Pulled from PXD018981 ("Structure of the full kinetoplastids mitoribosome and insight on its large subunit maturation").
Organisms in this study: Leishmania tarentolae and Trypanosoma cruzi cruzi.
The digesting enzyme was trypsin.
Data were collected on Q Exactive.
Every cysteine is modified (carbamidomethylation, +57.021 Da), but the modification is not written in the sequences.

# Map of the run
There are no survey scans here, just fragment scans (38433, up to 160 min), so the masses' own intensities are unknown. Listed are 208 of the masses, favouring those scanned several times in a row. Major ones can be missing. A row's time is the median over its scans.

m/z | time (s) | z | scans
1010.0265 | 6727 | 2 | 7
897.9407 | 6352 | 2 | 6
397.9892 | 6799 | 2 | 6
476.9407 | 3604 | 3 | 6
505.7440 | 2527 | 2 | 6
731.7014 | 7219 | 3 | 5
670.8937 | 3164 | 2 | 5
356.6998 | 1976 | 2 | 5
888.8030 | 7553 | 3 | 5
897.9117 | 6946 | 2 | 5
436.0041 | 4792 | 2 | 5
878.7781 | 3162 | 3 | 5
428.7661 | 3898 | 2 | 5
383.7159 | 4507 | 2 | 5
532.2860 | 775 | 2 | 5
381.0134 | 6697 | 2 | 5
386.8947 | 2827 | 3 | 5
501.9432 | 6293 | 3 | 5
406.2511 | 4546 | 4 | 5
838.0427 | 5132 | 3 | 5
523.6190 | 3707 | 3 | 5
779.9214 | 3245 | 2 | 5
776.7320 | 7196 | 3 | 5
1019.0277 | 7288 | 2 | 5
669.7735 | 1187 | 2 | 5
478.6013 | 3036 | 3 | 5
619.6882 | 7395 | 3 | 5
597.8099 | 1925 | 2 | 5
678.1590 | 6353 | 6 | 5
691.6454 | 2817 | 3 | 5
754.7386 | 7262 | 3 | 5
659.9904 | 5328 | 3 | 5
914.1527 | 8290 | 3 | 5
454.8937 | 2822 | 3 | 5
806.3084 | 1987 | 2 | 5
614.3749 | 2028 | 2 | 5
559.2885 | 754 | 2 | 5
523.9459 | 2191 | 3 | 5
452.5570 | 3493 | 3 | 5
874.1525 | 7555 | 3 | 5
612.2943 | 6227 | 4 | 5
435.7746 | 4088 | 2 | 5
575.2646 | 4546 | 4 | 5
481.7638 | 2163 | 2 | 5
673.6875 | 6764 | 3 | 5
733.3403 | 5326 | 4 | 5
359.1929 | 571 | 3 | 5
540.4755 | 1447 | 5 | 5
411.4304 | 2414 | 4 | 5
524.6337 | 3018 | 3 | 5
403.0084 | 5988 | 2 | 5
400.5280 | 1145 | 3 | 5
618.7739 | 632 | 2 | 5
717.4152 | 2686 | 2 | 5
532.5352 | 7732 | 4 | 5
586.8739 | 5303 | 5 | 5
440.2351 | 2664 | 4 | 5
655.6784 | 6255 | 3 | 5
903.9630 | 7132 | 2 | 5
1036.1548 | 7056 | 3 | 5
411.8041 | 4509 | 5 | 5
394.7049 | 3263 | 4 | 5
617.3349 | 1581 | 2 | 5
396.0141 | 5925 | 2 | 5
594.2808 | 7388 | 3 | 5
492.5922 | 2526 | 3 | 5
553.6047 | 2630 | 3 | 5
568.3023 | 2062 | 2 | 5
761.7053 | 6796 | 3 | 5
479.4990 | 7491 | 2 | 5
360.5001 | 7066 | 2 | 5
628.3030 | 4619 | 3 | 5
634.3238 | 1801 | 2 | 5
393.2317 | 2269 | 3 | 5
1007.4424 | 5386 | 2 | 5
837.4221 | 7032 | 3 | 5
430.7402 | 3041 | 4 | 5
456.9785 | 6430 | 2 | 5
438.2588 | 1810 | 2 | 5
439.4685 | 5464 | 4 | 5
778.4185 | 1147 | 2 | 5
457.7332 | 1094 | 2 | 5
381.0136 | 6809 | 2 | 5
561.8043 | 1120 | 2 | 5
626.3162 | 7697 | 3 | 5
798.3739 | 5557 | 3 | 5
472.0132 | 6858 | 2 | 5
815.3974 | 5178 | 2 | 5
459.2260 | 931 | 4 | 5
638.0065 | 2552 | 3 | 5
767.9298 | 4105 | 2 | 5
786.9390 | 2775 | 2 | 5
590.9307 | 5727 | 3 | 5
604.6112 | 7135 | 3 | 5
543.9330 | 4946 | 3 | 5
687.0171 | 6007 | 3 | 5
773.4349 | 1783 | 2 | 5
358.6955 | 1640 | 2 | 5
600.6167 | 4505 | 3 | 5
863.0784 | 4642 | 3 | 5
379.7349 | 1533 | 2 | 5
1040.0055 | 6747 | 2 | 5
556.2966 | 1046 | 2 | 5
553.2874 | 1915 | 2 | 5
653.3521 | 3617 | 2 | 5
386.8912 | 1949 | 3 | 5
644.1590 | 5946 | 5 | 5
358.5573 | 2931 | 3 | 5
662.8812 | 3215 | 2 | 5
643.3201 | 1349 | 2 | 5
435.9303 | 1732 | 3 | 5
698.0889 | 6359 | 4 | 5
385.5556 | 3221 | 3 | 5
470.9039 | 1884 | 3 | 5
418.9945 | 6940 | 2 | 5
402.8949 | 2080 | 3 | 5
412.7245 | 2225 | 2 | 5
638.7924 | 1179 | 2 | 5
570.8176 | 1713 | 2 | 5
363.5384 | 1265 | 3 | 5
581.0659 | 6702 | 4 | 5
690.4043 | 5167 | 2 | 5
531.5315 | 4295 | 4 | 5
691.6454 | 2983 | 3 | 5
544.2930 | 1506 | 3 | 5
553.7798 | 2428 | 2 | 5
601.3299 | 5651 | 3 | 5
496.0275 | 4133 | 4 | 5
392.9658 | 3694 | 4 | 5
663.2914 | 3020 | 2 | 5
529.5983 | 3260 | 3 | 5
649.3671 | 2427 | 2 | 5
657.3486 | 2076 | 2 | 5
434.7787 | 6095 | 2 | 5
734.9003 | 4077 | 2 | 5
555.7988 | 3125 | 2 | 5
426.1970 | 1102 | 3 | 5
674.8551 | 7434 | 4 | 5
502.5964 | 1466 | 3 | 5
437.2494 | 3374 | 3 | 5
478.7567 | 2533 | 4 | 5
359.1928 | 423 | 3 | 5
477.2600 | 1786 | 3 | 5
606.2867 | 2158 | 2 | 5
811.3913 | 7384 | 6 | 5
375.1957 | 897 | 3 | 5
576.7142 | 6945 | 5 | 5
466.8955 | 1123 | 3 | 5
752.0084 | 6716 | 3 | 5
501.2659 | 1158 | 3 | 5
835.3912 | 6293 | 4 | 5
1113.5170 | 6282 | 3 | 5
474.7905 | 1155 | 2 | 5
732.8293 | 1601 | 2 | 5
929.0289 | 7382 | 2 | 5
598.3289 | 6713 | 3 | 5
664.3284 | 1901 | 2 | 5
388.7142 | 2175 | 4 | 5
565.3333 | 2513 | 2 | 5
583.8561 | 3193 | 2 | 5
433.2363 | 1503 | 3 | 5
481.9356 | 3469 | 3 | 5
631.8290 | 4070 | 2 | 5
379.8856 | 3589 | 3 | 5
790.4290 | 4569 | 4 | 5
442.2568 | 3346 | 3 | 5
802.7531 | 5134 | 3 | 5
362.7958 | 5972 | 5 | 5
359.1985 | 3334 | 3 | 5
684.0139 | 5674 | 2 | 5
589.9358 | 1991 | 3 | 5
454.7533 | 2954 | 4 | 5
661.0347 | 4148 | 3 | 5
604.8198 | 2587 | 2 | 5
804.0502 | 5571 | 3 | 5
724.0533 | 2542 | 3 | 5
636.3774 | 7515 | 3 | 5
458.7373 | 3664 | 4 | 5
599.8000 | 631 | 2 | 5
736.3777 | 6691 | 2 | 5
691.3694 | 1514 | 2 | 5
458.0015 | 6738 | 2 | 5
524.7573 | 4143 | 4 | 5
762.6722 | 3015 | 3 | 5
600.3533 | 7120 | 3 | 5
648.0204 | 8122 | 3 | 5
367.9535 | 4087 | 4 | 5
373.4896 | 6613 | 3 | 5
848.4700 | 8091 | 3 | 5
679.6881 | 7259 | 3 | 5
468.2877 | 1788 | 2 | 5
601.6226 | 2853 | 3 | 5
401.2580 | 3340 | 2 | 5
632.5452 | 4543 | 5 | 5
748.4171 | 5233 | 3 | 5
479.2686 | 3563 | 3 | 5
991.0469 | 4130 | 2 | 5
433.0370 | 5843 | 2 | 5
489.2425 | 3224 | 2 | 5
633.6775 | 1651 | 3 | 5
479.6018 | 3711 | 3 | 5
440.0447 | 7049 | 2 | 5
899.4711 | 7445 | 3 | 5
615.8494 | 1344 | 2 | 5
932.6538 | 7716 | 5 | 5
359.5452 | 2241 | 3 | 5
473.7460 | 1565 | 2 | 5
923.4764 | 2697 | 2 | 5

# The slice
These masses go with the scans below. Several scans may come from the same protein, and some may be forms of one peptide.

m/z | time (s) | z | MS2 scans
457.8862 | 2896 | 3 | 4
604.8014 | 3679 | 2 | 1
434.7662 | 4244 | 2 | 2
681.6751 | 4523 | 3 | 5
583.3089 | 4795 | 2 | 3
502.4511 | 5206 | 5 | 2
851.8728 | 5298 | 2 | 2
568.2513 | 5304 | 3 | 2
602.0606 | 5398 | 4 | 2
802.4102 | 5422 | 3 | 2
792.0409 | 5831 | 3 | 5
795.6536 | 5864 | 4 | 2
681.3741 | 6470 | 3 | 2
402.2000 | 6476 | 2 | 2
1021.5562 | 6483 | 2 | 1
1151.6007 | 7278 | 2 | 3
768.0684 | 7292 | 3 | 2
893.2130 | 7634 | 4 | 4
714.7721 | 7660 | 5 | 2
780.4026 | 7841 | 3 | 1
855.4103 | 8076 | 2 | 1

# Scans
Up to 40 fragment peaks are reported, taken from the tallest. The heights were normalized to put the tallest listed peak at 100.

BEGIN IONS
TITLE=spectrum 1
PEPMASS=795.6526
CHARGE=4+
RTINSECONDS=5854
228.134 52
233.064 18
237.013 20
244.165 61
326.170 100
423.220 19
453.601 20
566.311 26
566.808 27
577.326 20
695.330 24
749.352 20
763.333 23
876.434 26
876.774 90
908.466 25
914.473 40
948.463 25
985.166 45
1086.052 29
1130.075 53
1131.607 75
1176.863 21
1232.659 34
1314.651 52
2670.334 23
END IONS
Rank 1: NIPDLPSNASKFPHEYHTPTSRFPTTPK
Estimated probability: 90%
Source protein: LysM domain-containing protein (Tc00.1047053507941.10, Q4DEM5, Trypanosoma cruzi)
Annotated peaks: [(228.13, "b2"), (244.17, "y2"), (326.17, "IPD internal"), (423.22, "PDLP internal"), (566.31, "y10^2"), (566.81, "y10^2 13C"), (876.43, "y23^3"), (948.46, "y16^2"), (1086.05, "y18^2"), (1131.61, "y10"), (1232.66, "y11")]

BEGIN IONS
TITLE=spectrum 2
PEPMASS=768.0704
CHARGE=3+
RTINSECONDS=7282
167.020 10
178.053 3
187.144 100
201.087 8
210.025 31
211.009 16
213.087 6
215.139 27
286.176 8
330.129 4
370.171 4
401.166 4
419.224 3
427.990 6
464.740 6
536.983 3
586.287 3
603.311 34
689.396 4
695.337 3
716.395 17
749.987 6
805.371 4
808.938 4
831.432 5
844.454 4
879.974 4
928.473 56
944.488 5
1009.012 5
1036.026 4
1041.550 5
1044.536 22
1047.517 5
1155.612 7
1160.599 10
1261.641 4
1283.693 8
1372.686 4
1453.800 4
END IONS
Rank 1: TIAEEAAYGIKNIPDLPSNASK
Estimated probability: 99%
Source protein: LysM domain-containing protein (Tc00.1047053507941.10, Q4DEM5, Trypanosoma cruzi)
Annotated peaks: [(187.14, "a2"), (201.09, "AE internal"), (213.09, "PD internal"), (215.14, "b2"), (286.18, "b3"), (330.13, "AEE internal"), (370.17, "PSNA internal"), (401.17, "AEEA internal"), (419.22, "y4"), (464.74, "y9^2"), (586.29, "y6-NH3"), (603.31, "y6"), (716.40, "y7"), (808.94, "y15^2"), (844.45, "y16^2"), (879.97, "y17^2"), (928.47, "y9"), (944.49, "y18^2"), (1009.01, "y19^2"), (1036.03, "y20-NH3^2"), (1041.55, "y10"), (1044.54, "y20^2"), (1155.61, "y11"), (1261.64, "b12"), (1283.69, "y12"), (1453.80, "y14")]

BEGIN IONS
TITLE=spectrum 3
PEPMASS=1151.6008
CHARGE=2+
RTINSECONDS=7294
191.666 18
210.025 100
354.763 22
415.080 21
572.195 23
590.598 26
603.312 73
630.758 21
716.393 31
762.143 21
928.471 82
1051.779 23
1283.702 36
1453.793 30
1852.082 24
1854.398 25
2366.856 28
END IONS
Same neutral mass as scan 2, in a different charge state and at about the same time. Recurring here: that scan's y6, y7, y9, y12 and y14.
Rank 1: TIAEEAAYGIKNIPDLPSNASK
Estimated probability: 60%
Alternatives: something unlisted (40%)
Source protein: LysM domain-containing protein (Tc00.1047053507941.10, Q4DEM5, Trypanosoma cruzi), if the peptide is right
Annotated peaks: [(603.31, "y6"), (716.39, "y7"), (928.47, "y9"), (1283.70, "y12"), (1453.79, "y14")]

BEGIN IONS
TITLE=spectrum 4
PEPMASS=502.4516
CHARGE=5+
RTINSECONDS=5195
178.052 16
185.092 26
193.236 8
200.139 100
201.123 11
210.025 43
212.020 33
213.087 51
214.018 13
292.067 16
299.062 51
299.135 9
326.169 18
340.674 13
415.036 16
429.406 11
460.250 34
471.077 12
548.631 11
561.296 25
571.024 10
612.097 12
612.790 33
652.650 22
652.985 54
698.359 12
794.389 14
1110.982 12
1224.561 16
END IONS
Relative to scan 1, this peptide measures about 671.36 Da lighter. Shifted by that mass, divided by the ion's charge: scan 1's y10 to 460.25 (y4 here), y11 to 561.30 (y5 here), y16^2 to 612.79 (y10^2 here), y23^3 to 652.65 (y17^3 here).
Rank 1: NIPDLPSNASKFPHEYHTPTSR
Estimated probability: 60%
Alternatives: something unlisted (40%)
Source protein: LysM domain-containing protein (Tc00.1047053507941.10, Q4DEM5, Trypanosoma cruzi), if the peptide is right
Annotated peaks: [(200.14, "a2"), (299.14, "PSN internal"), (326.17, "IPD internal"), (340.67, "y6-H2O^2"), (460.25, "y4"), (561.30, "y5"), (612.79, "y10^2"), (652.65, "y17^3"), (698.36, "y6"), (1224.56, "y10")]

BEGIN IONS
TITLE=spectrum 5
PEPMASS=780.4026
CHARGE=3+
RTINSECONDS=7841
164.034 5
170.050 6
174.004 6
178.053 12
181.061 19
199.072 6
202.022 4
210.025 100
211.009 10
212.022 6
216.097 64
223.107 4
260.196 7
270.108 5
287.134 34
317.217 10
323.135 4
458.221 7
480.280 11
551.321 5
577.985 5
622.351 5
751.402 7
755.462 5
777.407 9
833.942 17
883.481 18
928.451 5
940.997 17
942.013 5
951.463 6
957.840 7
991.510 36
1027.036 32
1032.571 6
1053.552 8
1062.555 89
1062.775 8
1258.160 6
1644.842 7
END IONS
Rank 1: SQAATDVLMTRTIAEEAAYGIK
Estimated probability: 99%
Source protein: LysM domain-containing protein (Tc00.1047053507941.10, Q4DEM5, Trypanosoma cruzi)
Annotated peaks: [(199.07, "b2-NH3"), (216.10, "b2"), (260.20, "y2"), (270.11, "b3-NH3"), (287.13, "b3"), (317.22, "y3"), (480.28, "y4"), (551.32, "y5"), (622.35, "y6"), (751.40, "y7"), (777.41, "y14^2"), (833.94, "y15^2"), (883.48, "y16^2"), (941.00, "y17^2"), (951.46, "y9"), (991.51, "y18^2"), (1027.04, "y19^2"), (1053.55, "y20-H2O^2"), (1062.56, "y20^2")]

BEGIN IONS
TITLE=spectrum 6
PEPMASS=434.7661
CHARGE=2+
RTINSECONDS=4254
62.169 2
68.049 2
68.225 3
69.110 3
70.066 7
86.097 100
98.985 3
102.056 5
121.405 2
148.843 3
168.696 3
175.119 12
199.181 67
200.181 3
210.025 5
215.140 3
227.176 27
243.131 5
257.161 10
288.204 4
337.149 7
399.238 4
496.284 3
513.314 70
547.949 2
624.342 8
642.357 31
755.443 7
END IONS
Rank 1: LLEPQLR
Estimated probability: 99%
Source protein: LysM domain-containing protein (Tc00.1047053507941.10, Q4DEM5, Trypanosoma cruzi)
Annotated peaks: [(70.07, "imm. P"), (86.10, "imm. L/I"), (102.06, "imm. E"), (175.12, "y1"), (199.18, "a2"), (227.18, "b2"), (257.16, "y4^2"), (288.20, "y2"), (399.24, "y3-NH3"), (496.28, "y4-NH3"), (513.31, "y4"), (624.34, "y5-H2O"), (642.36, "y5"), (755.44, "y6")]

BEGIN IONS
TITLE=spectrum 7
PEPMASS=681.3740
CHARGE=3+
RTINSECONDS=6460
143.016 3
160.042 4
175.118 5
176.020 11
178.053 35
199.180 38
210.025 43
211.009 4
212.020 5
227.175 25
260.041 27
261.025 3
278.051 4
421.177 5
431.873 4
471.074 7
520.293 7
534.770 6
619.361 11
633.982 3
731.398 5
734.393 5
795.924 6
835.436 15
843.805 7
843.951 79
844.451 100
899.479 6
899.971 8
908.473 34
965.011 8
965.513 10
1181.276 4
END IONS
Compared with scan 6, the neutral mass is about 1173.58 Da heavier. Shared peaks include that scan's b2 and y1. Shifted by that mass, divided by the ion's charge: that scan's y4^2 to 843.95 (y15^2 here).
Rank 1: LLEPQLRSQAATDVLMTR
Estimated probability: 99%
Source protein: LysM domain-containing protein (Tc00.1047053507941.10, Q4DEM5, Trypanosoma cruzi)
Annotated peaks: [(175.12, "y1"), (199.18, "a2"), (227.18, "b2"), (520.29, "y4"), (619.36, "y5"), (731.40, "y13^2"), (734.39, "y6"), (835.44, "y7"), (843.95, "y15^2"), (844.45, "y15^2 13C"), (908.47, "y16^2"), (965.01, "y17^2"), (965.51, "y17^2 13C")]

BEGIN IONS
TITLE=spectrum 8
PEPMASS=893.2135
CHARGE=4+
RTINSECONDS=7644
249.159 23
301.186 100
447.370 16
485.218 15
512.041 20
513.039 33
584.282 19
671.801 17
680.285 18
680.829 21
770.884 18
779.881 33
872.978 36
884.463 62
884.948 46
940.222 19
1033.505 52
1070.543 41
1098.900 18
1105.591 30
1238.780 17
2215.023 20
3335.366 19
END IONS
Rank 1: YLDKQFTHPTEPTPIYNVNKLWPMQQVPGK
Estimated probability: 60%
Alternatives: something unlisted (40%)
Source protein: LysM domain-containing protein (Tc00.1047053507941.10, Q4DEM5, Trypanosoma cruzi), if the peptide is right
Annotated peaks: [(249.16, "a2"), (301.19, "y3"), (485.22, "PMQQ internal"), (584.28, "PMQQV internal"), (680.83, "b11^2"), (779.88, "b13^2"), (884.46, "y8"), (884.95, "b15^2"), (1033.51, "b8"), (1070.54, "y9"), (1105.59, "y19^2")]

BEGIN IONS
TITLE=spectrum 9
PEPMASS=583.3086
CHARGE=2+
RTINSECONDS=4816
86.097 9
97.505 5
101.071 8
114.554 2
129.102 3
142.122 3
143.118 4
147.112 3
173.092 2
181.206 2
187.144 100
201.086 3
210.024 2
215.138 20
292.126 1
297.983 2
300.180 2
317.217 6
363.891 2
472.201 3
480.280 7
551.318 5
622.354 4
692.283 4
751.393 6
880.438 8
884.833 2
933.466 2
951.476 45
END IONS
Compared with scan 5, this peptide measures about 1173.58 Da lighter. The peaks in common include that scan's y3, y4, y5, y6, y7 and y9.
Rank 1: TIAEEAAYGIK
Estimated probability: 99%
Source protein: LysM domain-containing protein (Tc00.1047053507941.10, Q4DEM5, Trypanosoma cruzi)
Annotated peaks: [(86.10, "imm. L/I"), (129.10, "y1-H2O"), (147.11, "y1"), (173.09, "AE-CO internal"), (187.14, "a2"), (201.09, "AE internal"), (215.14, "b2"), (292.13, "AYG internal"), (317.22, "y3"), (480.28, "y4"), (551.32, "y5"), (622.35, "y6"), (751.39, "y7"), (880.44, "y8"), (933.47, "y9-H2O"), (951.48, "y9")]

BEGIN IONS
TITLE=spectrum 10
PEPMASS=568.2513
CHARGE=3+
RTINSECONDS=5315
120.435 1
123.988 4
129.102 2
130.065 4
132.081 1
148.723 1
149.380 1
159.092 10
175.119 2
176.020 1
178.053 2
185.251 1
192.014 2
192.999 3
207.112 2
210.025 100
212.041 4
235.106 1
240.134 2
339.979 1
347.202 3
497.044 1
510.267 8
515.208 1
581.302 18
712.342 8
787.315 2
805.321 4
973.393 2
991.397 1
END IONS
Rank 1: EKESESDWMAYTAR
Estimated probability: 90%
Source protein: LysM domain-containing protein (Tc00.1047053507941.10, Q4DEM5, Trypanosoma cruzi)
Annotated peaks: [(159.09, "imm. W"), (175.12, "y1"), (240.13, "b2-H2O"), (347.20, "y3"), (510.27, "y4"), (581.30, "y5"), (712.34, "y6"), (787.32, "b7-H2O"), (805.32, "b7"), (973.39, "b8-H2O"), (991.40, "b8")]

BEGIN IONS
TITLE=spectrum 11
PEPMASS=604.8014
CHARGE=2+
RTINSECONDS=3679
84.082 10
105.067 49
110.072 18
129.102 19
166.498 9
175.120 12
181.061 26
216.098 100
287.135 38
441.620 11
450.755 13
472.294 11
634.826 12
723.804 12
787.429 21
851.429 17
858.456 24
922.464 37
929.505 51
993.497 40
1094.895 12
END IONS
Rank 1: SQAATDVLM[+15.9949]TR
Estimated probability: 90%
Source protein: LysM domain-containing protein (Tc00.1047053507941.10, Q4DEM5, Trypanosoma cruzi)
Annotated peaks: [(175.12, "y1"), (216.10, "b2"), (287.14, "b3"), (787.43, "y7-CH4SO"), (851.43, "y7"), (922.46, "y8"), (929.51, "y9-CH4SO"), (993.50, "y9")]

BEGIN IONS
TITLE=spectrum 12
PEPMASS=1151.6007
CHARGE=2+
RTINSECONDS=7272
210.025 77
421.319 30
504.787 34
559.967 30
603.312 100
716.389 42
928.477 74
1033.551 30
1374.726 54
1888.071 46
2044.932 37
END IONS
The same neutral mass as scan 2, at another charge and at about the same time. Recurring here: that scan's y6, y7 and y9.
Rank 1: TIAEEAAYGIKNIPDLPSNASK
Estimated probability: 60%
Alternatives: something unlisted (40%)
Source protein: LysM domain-containing protein (Tc00.1047053507941.10, Q4DEM5, Trypanosoma cruzi), if the peptide is right
Annotated peaks: [(603.31, "y6"), (716.39, "y7"), (928.48, "y9"), (1374.73, "b13")]

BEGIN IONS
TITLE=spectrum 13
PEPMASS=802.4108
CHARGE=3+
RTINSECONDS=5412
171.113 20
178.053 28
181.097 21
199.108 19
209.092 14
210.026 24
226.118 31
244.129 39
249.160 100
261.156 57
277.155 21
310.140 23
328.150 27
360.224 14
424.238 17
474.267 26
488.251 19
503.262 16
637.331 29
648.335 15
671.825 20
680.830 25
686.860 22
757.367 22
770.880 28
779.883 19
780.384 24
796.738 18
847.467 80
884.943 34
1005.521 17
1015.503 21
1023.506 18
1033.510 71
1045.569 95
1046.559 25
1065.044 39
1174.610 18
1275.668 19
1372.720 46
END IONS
Rank 1: YLDKQFTHPTEPTPIYNVNK
Estimated probability: 99%
Source protein: LysM domain-containing protein (Tc00.1047053507941.10, Q4DEM5, Trypanosoma cruzi)
Annotated peaks: [(171.11, "PT-CO internal"), (181.10, "PT-H2O internal"), (199.11, "PT internal"), (244.13, "y2-NH3"), (249.16, "a2"), (261.16, "y2"), (277.16, "b2"), (310.14, "PTE-H2O internal"), (328.15, "PTE internal"), (360.22, "y3"), (424.24, "y7^2"), (474.27, "y4"), (488.25, "PIYN internal"), (637.33, "y5"), (648.34, "b5"), (671.83, "b11-H2O^2"), (680.83, "b11^2"), (686.86, "y12^2"), (770.88, "b13-H2O^2"), (779.88, "b13^2"), (780.38, "b13^2 13C"), (796.74, "precursor-NH3^3"), (847.47, "y7"), (884.94, "b15^2"), (1005.52, "a8"), (1015.50, "b8-H2O"), (1023.51, "b17^2"), (1033.51, "b8"), (1045.57, "y9"), (1065.04, "y18^2"), (1174.61, "y10"), (1275.67, "y11"), (1372.72, "y12")]

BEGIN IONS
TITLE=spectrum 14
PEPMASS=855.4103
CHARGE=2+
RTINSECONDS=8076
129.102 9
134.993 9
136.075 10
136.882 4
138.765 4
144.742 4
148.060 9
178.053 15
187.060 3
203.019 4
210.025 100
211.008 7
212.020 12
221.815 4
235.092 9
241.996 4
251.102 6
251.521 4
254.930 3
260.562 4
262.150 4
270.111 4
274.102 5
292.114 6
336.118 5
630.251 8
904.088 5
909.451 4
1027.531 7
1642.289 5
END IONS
Rank 1: DLKEGEELLLDYGSE
Estimated probability: 90%
Source protein: SET domain-containing protein (C3747_276g12, A0A2V2VDR3, Trypanosoma cruzi)
Annotated peaks: [(136.08, "imm. Y"), (148.06, "y1"), (235.09, "y2"), (274.10, "y3-H2O"), (292.11, "y3"), (909.45, "y8"), (1027.53, "b9")]

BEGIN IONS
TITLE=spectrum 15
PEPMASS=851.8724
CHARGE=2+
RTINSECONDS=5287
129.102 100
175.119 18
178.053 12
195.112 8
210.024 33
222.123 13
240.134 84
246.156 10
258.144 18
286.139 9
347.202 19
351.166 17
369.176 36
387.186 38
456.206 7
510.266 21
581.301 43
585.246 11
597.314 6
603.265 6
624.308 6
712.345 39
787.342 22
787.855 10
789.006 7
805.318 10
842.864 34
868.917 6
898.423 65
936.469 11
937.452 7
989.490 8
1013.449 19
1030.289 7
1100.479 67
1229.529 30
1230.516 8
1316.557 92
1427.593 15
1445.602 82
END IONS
The same neutral mass as scan 10, in a different charge state and at about the same time. Shared peaks include scan 10's b7, y1, y3, y4, y5 and y6.
Rank 1: EKESESDWMAYTAR
Estimated probability: 99%
Source protein: LysM domain-containing protein (Tc00.1047053507941.10, Q4DEM5, Trypanosoma cruzi)
Annotated peaks: [(175.12, "y1"), (240.13, "b2-H2O"), (246.16, "y2"), (258.14, "b2"), (347.20, "y3"), (369.18, "b3-H2O"), (387.19, "b3"), (456.21, "b4-H2O"), (510.27, "y4"), (581.30, "y5"), (585.25, "b5-H2O"), (603.27, "b5"), (712.35, "y6"), (787.34, "y13^2"), (805.32, "b7"), (842.86, "precursor-H2O^2"), (898.42, "y7"), (1013.45, "y8"), (1100.48, "y9"), (1229.53, "y10"), (1316.56, "y11"), (1427.59, "y12-H2O"), (1445.60, "y12")]

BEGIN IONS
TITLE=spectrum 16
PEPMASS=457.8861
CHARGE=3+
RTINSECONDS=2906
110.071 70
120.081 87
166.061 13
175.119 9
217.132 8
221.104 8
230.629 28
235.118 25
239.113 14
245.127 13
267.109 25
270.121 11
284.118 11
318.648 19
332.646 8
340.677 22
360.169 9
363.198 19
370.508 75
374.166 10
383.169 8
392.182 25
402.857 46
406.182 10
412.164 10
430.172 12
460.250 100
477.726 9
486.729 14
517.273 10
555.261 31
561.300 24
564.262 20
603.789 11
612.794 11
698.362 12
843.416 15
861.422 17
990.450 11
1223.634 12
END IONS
Rank 1: FPHEYHTPTSR
Estimated probability: 99%
Source protein: LysM domain-containing protein (Tc00.1047053507941.10, Q4DEM5, Trypanosoma cruzi)
Annotated peaks: [(110.07, "imm. H"), (120.08, "imm. F"), (175.12, "y1"), (217.13, "a2"), (221.10, "HT-H2O internal"), (230.63, "y4^2"), (235.12, "PH internal"), (239.11, "HT internal"), (245.13, "b2"), (267.11, "HE internal"), (340.68, "y6-H2O^2"), (363.20, "y3"), (406.18, "b6^2"), (412.16, "HEY-H2O internal"), (430.17, "HEY internal"), (460.25, "y4"), (486.73, "y8-H2O^2"), (555.26, "y9-H2O^2"), (561.30, "y5"), (564.26, "y9^2"), (603.79, "y10-H2O^2"), (612.79, "y10^2"), (698.36, "y6"), (843.42, "y7-H2O"), (861.42, "y7"), (990.45, "y8")]

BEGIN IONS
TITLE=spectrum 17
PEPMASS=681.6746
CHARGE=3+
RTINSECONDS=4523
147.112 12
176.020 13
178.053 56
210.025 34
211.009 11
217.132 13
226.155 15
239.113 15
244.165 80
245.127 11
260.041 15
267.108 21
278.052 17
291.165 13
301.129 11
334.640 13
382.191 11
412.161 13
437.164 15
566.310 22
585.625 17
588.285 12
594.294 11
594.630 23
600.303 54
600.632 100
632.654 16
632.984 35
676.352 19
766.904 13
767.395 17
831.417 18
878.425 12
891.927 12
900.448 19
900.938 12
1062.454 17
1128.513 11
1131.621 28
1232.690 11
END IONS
Against scan 16, the neutral mass is about 671.37 Da heavier. Shared peaks include that scan's b2. Moved by the same mass, divided by the ion's charge: scan 16's y4 to 1131.62 (y10 here), y4^2 to 566.31 (y10^2 here).
Rank 1: FPHEYHTPTSRFPTTPK
Estimated probability: 90%
Source protein: LysM domain-containing protein (Tc00.1047053507941.10, Q4DEM5, Trypanosoma cruzi)
Annotated peaks: [(147.11, "y1"), (217.13, "a2"), (226.16, "y2-H2O"), (244.17, "y2"), (245.13, "b2"), (382.19, "b3"), (566.31, "y10^2"), (600.30, "y15^3"), (600.63, "y15^3 13C"), (632.65, "y16^3"), (632.98, "y16^3 13C"), (676.35, "y12-H2O^2"), (766.90, "y13^2"), (831.42, "y14^2"), (891.93, "b15-NH3^2"), (1131.62, "y10")]

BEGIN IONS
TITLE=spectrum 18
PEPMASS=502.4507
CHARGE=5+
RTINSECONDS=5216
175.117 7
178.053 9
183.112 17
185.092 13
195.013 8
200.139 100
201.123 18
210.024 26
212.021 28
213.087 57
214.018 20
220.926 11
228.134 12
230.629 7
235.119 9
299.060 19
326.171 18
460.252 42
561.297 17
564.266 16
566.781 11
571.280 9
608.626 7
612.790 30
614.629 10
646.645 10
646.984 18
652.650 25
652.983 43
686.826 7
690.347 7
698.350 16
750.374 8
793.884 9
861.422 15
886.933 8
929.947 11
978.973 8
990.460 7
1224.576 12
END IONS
Compared with scan 1, this peptide measures about 671.36 Da lighter. The peaks in common include scan 1's b2. Shifted by that mass, divided by the ion's charge: scan 1's y10 to 460.25 (y4 here), y10^2 to 230.63 (y4^2 here), y11 to 561.30 (y5 here), y16^2 to 612.79 (y10^2 here), y18^2 to 750.37 (y12^2 here).
Rank 1: NIPDLPSNASKFPHEYHTPTSR
Estimated probability: 99%
Source protein: LysM domain-containing protein (Tc00.1047053507941.10, Q4DEM5, Trypanosoma cruzi)
Annotated peaks: [(175.12, "y1"), (185.09, "PS internal"), (200.14, "a2"), (213.09, "PD internal"), (228.13, "b2"), (230.63, "y4^2"), (235.12, "PH internal"), (326.17, "IPD internal"), (460.25, "y4"), (561.30, "y5"), (564.27, "y9^2"), (612.79, "y10^2"), (652.65, "y17^3"), (652.98, "y17^3 13C"), (690.35, "y18^3"), (698.35, "y6"), (750.37, "y12^2"), (793.88, "y13^2"), (861.42, "y7"), (929.95, "y16^2"), (990.46, "y8"), (1224.58, "y10")]

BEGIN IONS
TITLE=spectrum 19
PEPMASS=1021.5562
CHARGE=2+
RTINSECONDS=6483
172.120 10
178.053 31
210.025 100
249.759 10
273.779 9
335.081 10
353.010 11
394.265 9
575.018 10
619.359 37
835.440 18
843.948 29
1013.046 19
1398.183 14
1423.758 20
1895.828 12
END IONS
Same neutral mass as scan 7, in a different charge state and at about the same time. The peaks in common include scan 7's y5, y7 and y15^2.
Rank 1: LLEPQLRSQAATDVLMTR
Estimated probability: 60%
Alternatives: something unlisted (40%)
Source protein: LysM domain-containing protein (Tc00.1047053507941.10, Q4DEM5, Trypanosoma cruzi), if the peptide is right
Annotated peaks: [(619.36, "y5"), (835.44, "y7"), (843.95, "y15^2"), (1013.05, "precursor-NH3^2"), (1423.76, "b13")]

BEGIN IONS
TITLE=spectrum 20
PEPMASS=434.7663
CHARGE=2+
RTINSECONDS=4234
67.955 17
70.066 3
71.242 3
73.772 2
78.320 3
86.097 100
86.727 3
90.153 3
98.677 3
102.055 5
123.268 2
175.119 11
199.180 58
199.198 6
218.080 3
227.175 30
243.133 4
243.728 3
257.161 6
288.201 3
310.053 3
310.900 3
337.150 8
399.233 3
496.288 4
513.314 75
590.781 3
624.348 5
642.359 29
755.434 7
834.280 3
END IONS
Same precursor as scan 6 and at about the same time. Recurring here: scan 6's b2, y1, y2, y4, y4^2, y5 and y6.
Rank 1: LLEPQLR
Estimated probability: 99%
Source protein: LysM domain-containing protein (Tc00.1047053507941.10, Q4DEM5, Trypanosoma cruzi)
Annotated peaks: [(70.07, "imm. P"), (86.10, "imm. L/I"), (102.06, "imm. E"), (175.12, "y1"), (199.18, "a2"), (227.18, "b2"), (243.13, "LE internal"), (257.16, "y4^2"), (288.20, "y2"), (399.23, "y3-NH3"), (496.29, "y4-NH3"), (513.31, "y4"), (624.35, "y5-H2O"), (642.36, "y5"), (755.43, "y6")]

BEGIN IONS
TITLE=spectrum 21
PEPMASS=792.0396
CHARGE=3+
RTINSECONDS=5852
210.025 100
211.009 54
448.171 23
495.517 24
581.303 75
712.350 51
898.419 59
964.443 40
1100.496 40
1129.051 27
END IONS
Relative to scan 15, the neutral mass is about 671.37 Da heavier. Shared peaks include that scan's y5, y6, y7 and y9.
Rank 1: FPTTPKEKESESDWMAYTAR
Estimated probability: 90%
Source protein: LysM domain-containing protein (Tc00.1047053507941.10, Q4DEM5, Trypanosoma cruzi)
Annotated peaks: [(581.30, "y5"), (712.35, "y6"), (898.42, "y7"), (964.44, "y16^2"), (1100.50, "y9")]

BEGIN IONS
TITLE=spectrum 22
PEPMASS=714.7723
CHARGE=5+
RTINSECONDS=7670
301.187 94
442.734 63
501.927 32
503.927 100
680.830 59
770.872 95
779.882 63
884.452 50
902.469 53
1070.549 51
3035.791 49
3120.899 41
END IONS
Rank 1: YLDKQFTHPTEPTPIYNVNKLWPMQQVPGK
Estimated probability: 60%
Alternatives: something unlisted (40%)
Source protein: LysM domain-containing protein (Tc00.1047053507941.10, Q4DEM5, Trypanosoma cruzi), if the peptide is right
Annotated peaks: [(301.19, "y3"), (442.73, "y8^2"), (680.83, "b11^2"), (770.87, "b13-H2O^2"), (779.88, "b13^2"), (884.45, "y8"), (1070.55, "y9")]

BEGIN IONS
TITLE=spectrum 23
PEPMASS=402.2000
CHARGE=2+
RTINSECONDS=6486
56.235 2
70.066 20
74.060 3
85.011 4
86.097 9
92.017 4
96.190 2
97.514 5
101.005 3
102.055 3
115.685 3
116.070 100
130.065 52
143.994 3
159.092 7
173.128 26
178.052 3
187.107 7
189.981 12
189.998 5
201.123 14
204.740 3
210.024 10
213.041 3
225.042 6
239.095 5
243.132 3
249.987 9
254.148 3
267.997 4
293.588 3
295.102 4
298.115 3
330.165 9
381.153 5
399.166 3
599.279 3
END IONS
Rank 1: SLEWTAP
Estimated probability: 95%
Source protein: LysM domain-containing protein (Tc00.1047053507941.10, Q4DEM5, Trypanosoma cruzi)
Annotated peaks: [(70.07, "imm. P"), (74.06, "imm. T"), (86.10, "imm. L/I"), (102.06, "imm. E"), (116.07, "y1"), (159.09, "imm. W"), (173.13, "a2"), (187.11, "y2"), (201.12, "b2"), (243.13, "LE internal"), (330.17, "b3"), (599.28, "b5-H2O")]

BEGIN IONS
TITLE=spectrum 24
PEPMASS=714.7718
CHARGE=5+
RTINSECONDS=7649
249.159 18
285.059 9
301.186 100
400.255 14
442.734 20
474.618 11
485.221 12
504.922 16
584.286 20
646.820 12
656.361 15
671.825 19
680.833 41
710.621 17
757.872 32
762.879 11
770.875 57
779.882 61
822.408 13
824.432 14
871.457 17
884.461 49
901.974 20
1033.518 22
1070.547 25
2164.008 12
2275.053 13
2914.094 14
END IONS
Relative to scan 13, the neutral mass is about 1164.61 Da heavier. The peaks in common include scan 13's b8, b11^2 and b13^2.
Rank 1: YLDKQFTHPTEPTPIYNVNKLWPMQQVPGK
Estimated probability: 90%
Source protein: LysM domain-containing protein (Tc00.1047053507941.10, Q4DEM5, Trypanosoma cruzi)
Annotated peaks: [(249.16, "a2"), (301.19, "y3"), (400.26, "y4"), (442.73, "y8^2"), (584.29, "PMQQV internal"), (656.36, "y6"), (671.83, "b11-H2O^2"), (680.83, "b11^2"), (770.88, "b13-H2O^2"), (779.88, "b13^2"), (884.46, "y8"), (1033.52, "b8"), (1070.55, "y9")]

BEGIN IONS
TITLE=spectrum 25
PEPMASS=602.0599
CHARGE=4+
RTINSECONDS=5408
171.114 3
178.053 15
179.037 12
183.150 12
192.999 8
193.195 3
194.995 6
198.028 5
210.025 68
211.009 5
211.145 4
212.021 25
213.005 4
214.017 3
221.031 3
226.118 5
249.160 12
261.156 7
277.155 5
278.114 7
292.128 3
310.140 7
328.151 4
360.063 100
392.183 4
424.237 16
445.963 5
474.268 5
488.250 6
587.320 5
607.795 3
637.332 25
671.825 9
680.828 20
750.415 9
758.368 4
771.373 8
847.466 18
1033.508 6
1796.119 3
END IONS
Same neutral mass as scan 13, at another charge and at about the same time. Recurring here: that scan's b2, b8, b11^2, y2, y4, y5, y7 and y7^2.
Rank 1: YLDKQFTHPTEPTPIYNVNK
Estimated probability: 90%
Source protein: LysM domain-containing protein (Tc00.1047053507941.10, Q4DEM5, Trypanosoma cruzi)
Annotated peaks: [(249.16, "a2"), (261.16, "y2"), (277.16, "b2"), (310.14, "PTE-H2O internal"), (328.15, "PTE internal"), (392.18, "b3"), (424.24, "y7^2"), (474.27, "y4"), (488.25, "PIYN internal"), (587.32, "PIYNV internal"), (607.80, "b10-NH3^2"), (637.33, "y5"), (671.83, "b11-H2O^2"), (680.83, "b11^2"), (750.42, "y6"), (771.37, "b13-NH3^2"), (847.47, "y7"), (1033.51, "b8")]

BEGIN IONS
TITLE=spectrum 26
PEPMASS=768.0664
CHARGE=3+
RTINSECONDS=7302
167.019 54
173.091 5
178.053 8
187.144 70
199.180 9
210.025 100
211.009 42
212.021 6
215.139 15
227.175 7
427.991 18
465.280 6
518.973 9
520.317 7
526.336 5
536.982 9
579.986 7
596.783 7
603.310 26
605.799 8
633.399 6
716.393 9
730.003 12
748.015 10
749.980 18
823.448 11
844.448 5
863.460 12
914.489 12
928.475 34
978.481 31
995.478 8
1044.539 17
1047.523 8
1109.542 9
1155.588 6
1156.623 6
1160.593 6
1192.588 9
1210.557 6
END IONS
The same precursor as scan 2 and at about the same time. Recurring here: scan 2's b2, y6, y7, y9, y11, y16^2 and y20^2.
Rank 1: TIAEEAAYGIKNIPDLPSNASK
Estimated probability: 90%
Source protein: LysM domain-containing protein (Tc00.1047053507941.10, Q4DEM5, Trypanosoma cruzi)
Annotated peaks: [(187.14, "a2"), (215.14, "b2"), (603.31, "y6"), (716.39, "y7"), (844.45, "y16^2"), (928.48, "y9"), (1044.54, "y20^2"), (1155.59, "y11")]

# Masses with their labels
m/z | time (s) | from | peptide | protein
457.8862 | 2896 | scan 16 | FPHEYHTPTSR | LysM domain-containing protein (Q4DEM5)
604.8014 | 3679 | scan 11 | SQAATDVLM[+15.9949]TR | LysM domain-containing protein (Q4DEM5)
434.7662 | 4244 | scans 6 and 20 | LLEPQLR | LysM domain-containing protein (Q4DEM5)
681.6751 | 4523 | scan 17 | FPHEYHTPTSRFPTTPK | LysM domain-containing protein (Q4DEM5)
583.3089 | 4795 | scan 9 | TIAEEAAYGIK | LysM domain-containing protein (Q4DEM5)
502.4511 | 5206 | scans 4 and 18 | NIPDLPSNASKFPHEYHTPTSR | LysM domain-containing protein (Q4DEM5)
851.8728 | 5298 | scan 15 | EKESESDWMAYTAR | LysM domain-containing protein (Q4DEM5)
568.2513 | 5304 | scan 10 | EKESESDWMAYTAR | LysM domain-containing protein (Q4DEM5)
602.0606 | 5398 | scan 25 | YLDKQFTHPTEPTPIYNVNK | LysM domain-containing protein (Q4DEM5)
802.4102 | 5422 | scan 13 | YLDKQFTHPTEPTPIYNVNK | LysM domain-containing protein (Q4DEM5)
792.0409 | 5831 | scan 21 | FPTTPKEKESESDWMAYTAR | LysM domain-containing protein (Q4DEM5)
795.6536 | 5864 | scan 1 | NIPDLPSNASKFPHEYHTPTSRFPTTPK | LysM domain-containing protein (Q4DEM5)
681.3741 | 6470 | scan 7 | LLEPQLRSQAATDVLMTR | LysM domain-containing protein (Q4DEM5)
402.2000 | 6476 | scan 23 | SLEWTAP | LysM domain-containing protein (Q4DEM5)
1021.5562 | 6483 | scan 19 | LLEPQLRSQAATDVLMTR (uncertain) | LysM domain-containing protein (Q4DEM5), if the peptide is right
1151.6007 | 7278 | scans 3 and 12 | TIAEEAAYGIKNIPDLPSNASK (uncertain) | LysM domain-containing protein (Q4DEM5), if the peptide is right
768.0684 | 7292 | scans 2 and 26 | TIAEEAAYGIKNIPDLPSNASK | LysM domain-containing protein (Q4DEM5)
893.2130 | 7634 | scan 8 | YLDKQFTHPTEPTPIYNVNKLWPMQQVPGK (uncertain) | LysM domain-containing protein (Q4DEM5), if the peptide is right
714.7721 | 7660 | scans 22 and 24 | YLDKQFTHPTEPTPIYNVNKLWPMQQVPGK | LysM domain-containing protein (Q4DEM5)
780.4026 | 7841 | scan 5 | SQAATDVLMTRTIAEEAAYGIK | LysM domain-containing protein (Q4DEM5)
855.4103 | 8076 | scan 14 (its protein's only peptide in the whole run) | DLKEGEELLLDYGSE | SET domain-containing protein (A0A2V2VDR3) (rests on one peptide)

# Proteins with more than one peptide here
- Scans 1, 2, 5, 6, 7, 9, 10, 11, 13, 15, 16, 17, 18, 20, 21, 23, 24, 25 and 26: 15 peptides of LysM domain-containing protein (Tc00.1047053507941.10, Q4DEM5, Trypanosoma cruzi). These scans cover residues 667-767 and 812-818 of its 818 residues. Scans 3, 4, 8, 12, 19 and 22 may belong here too.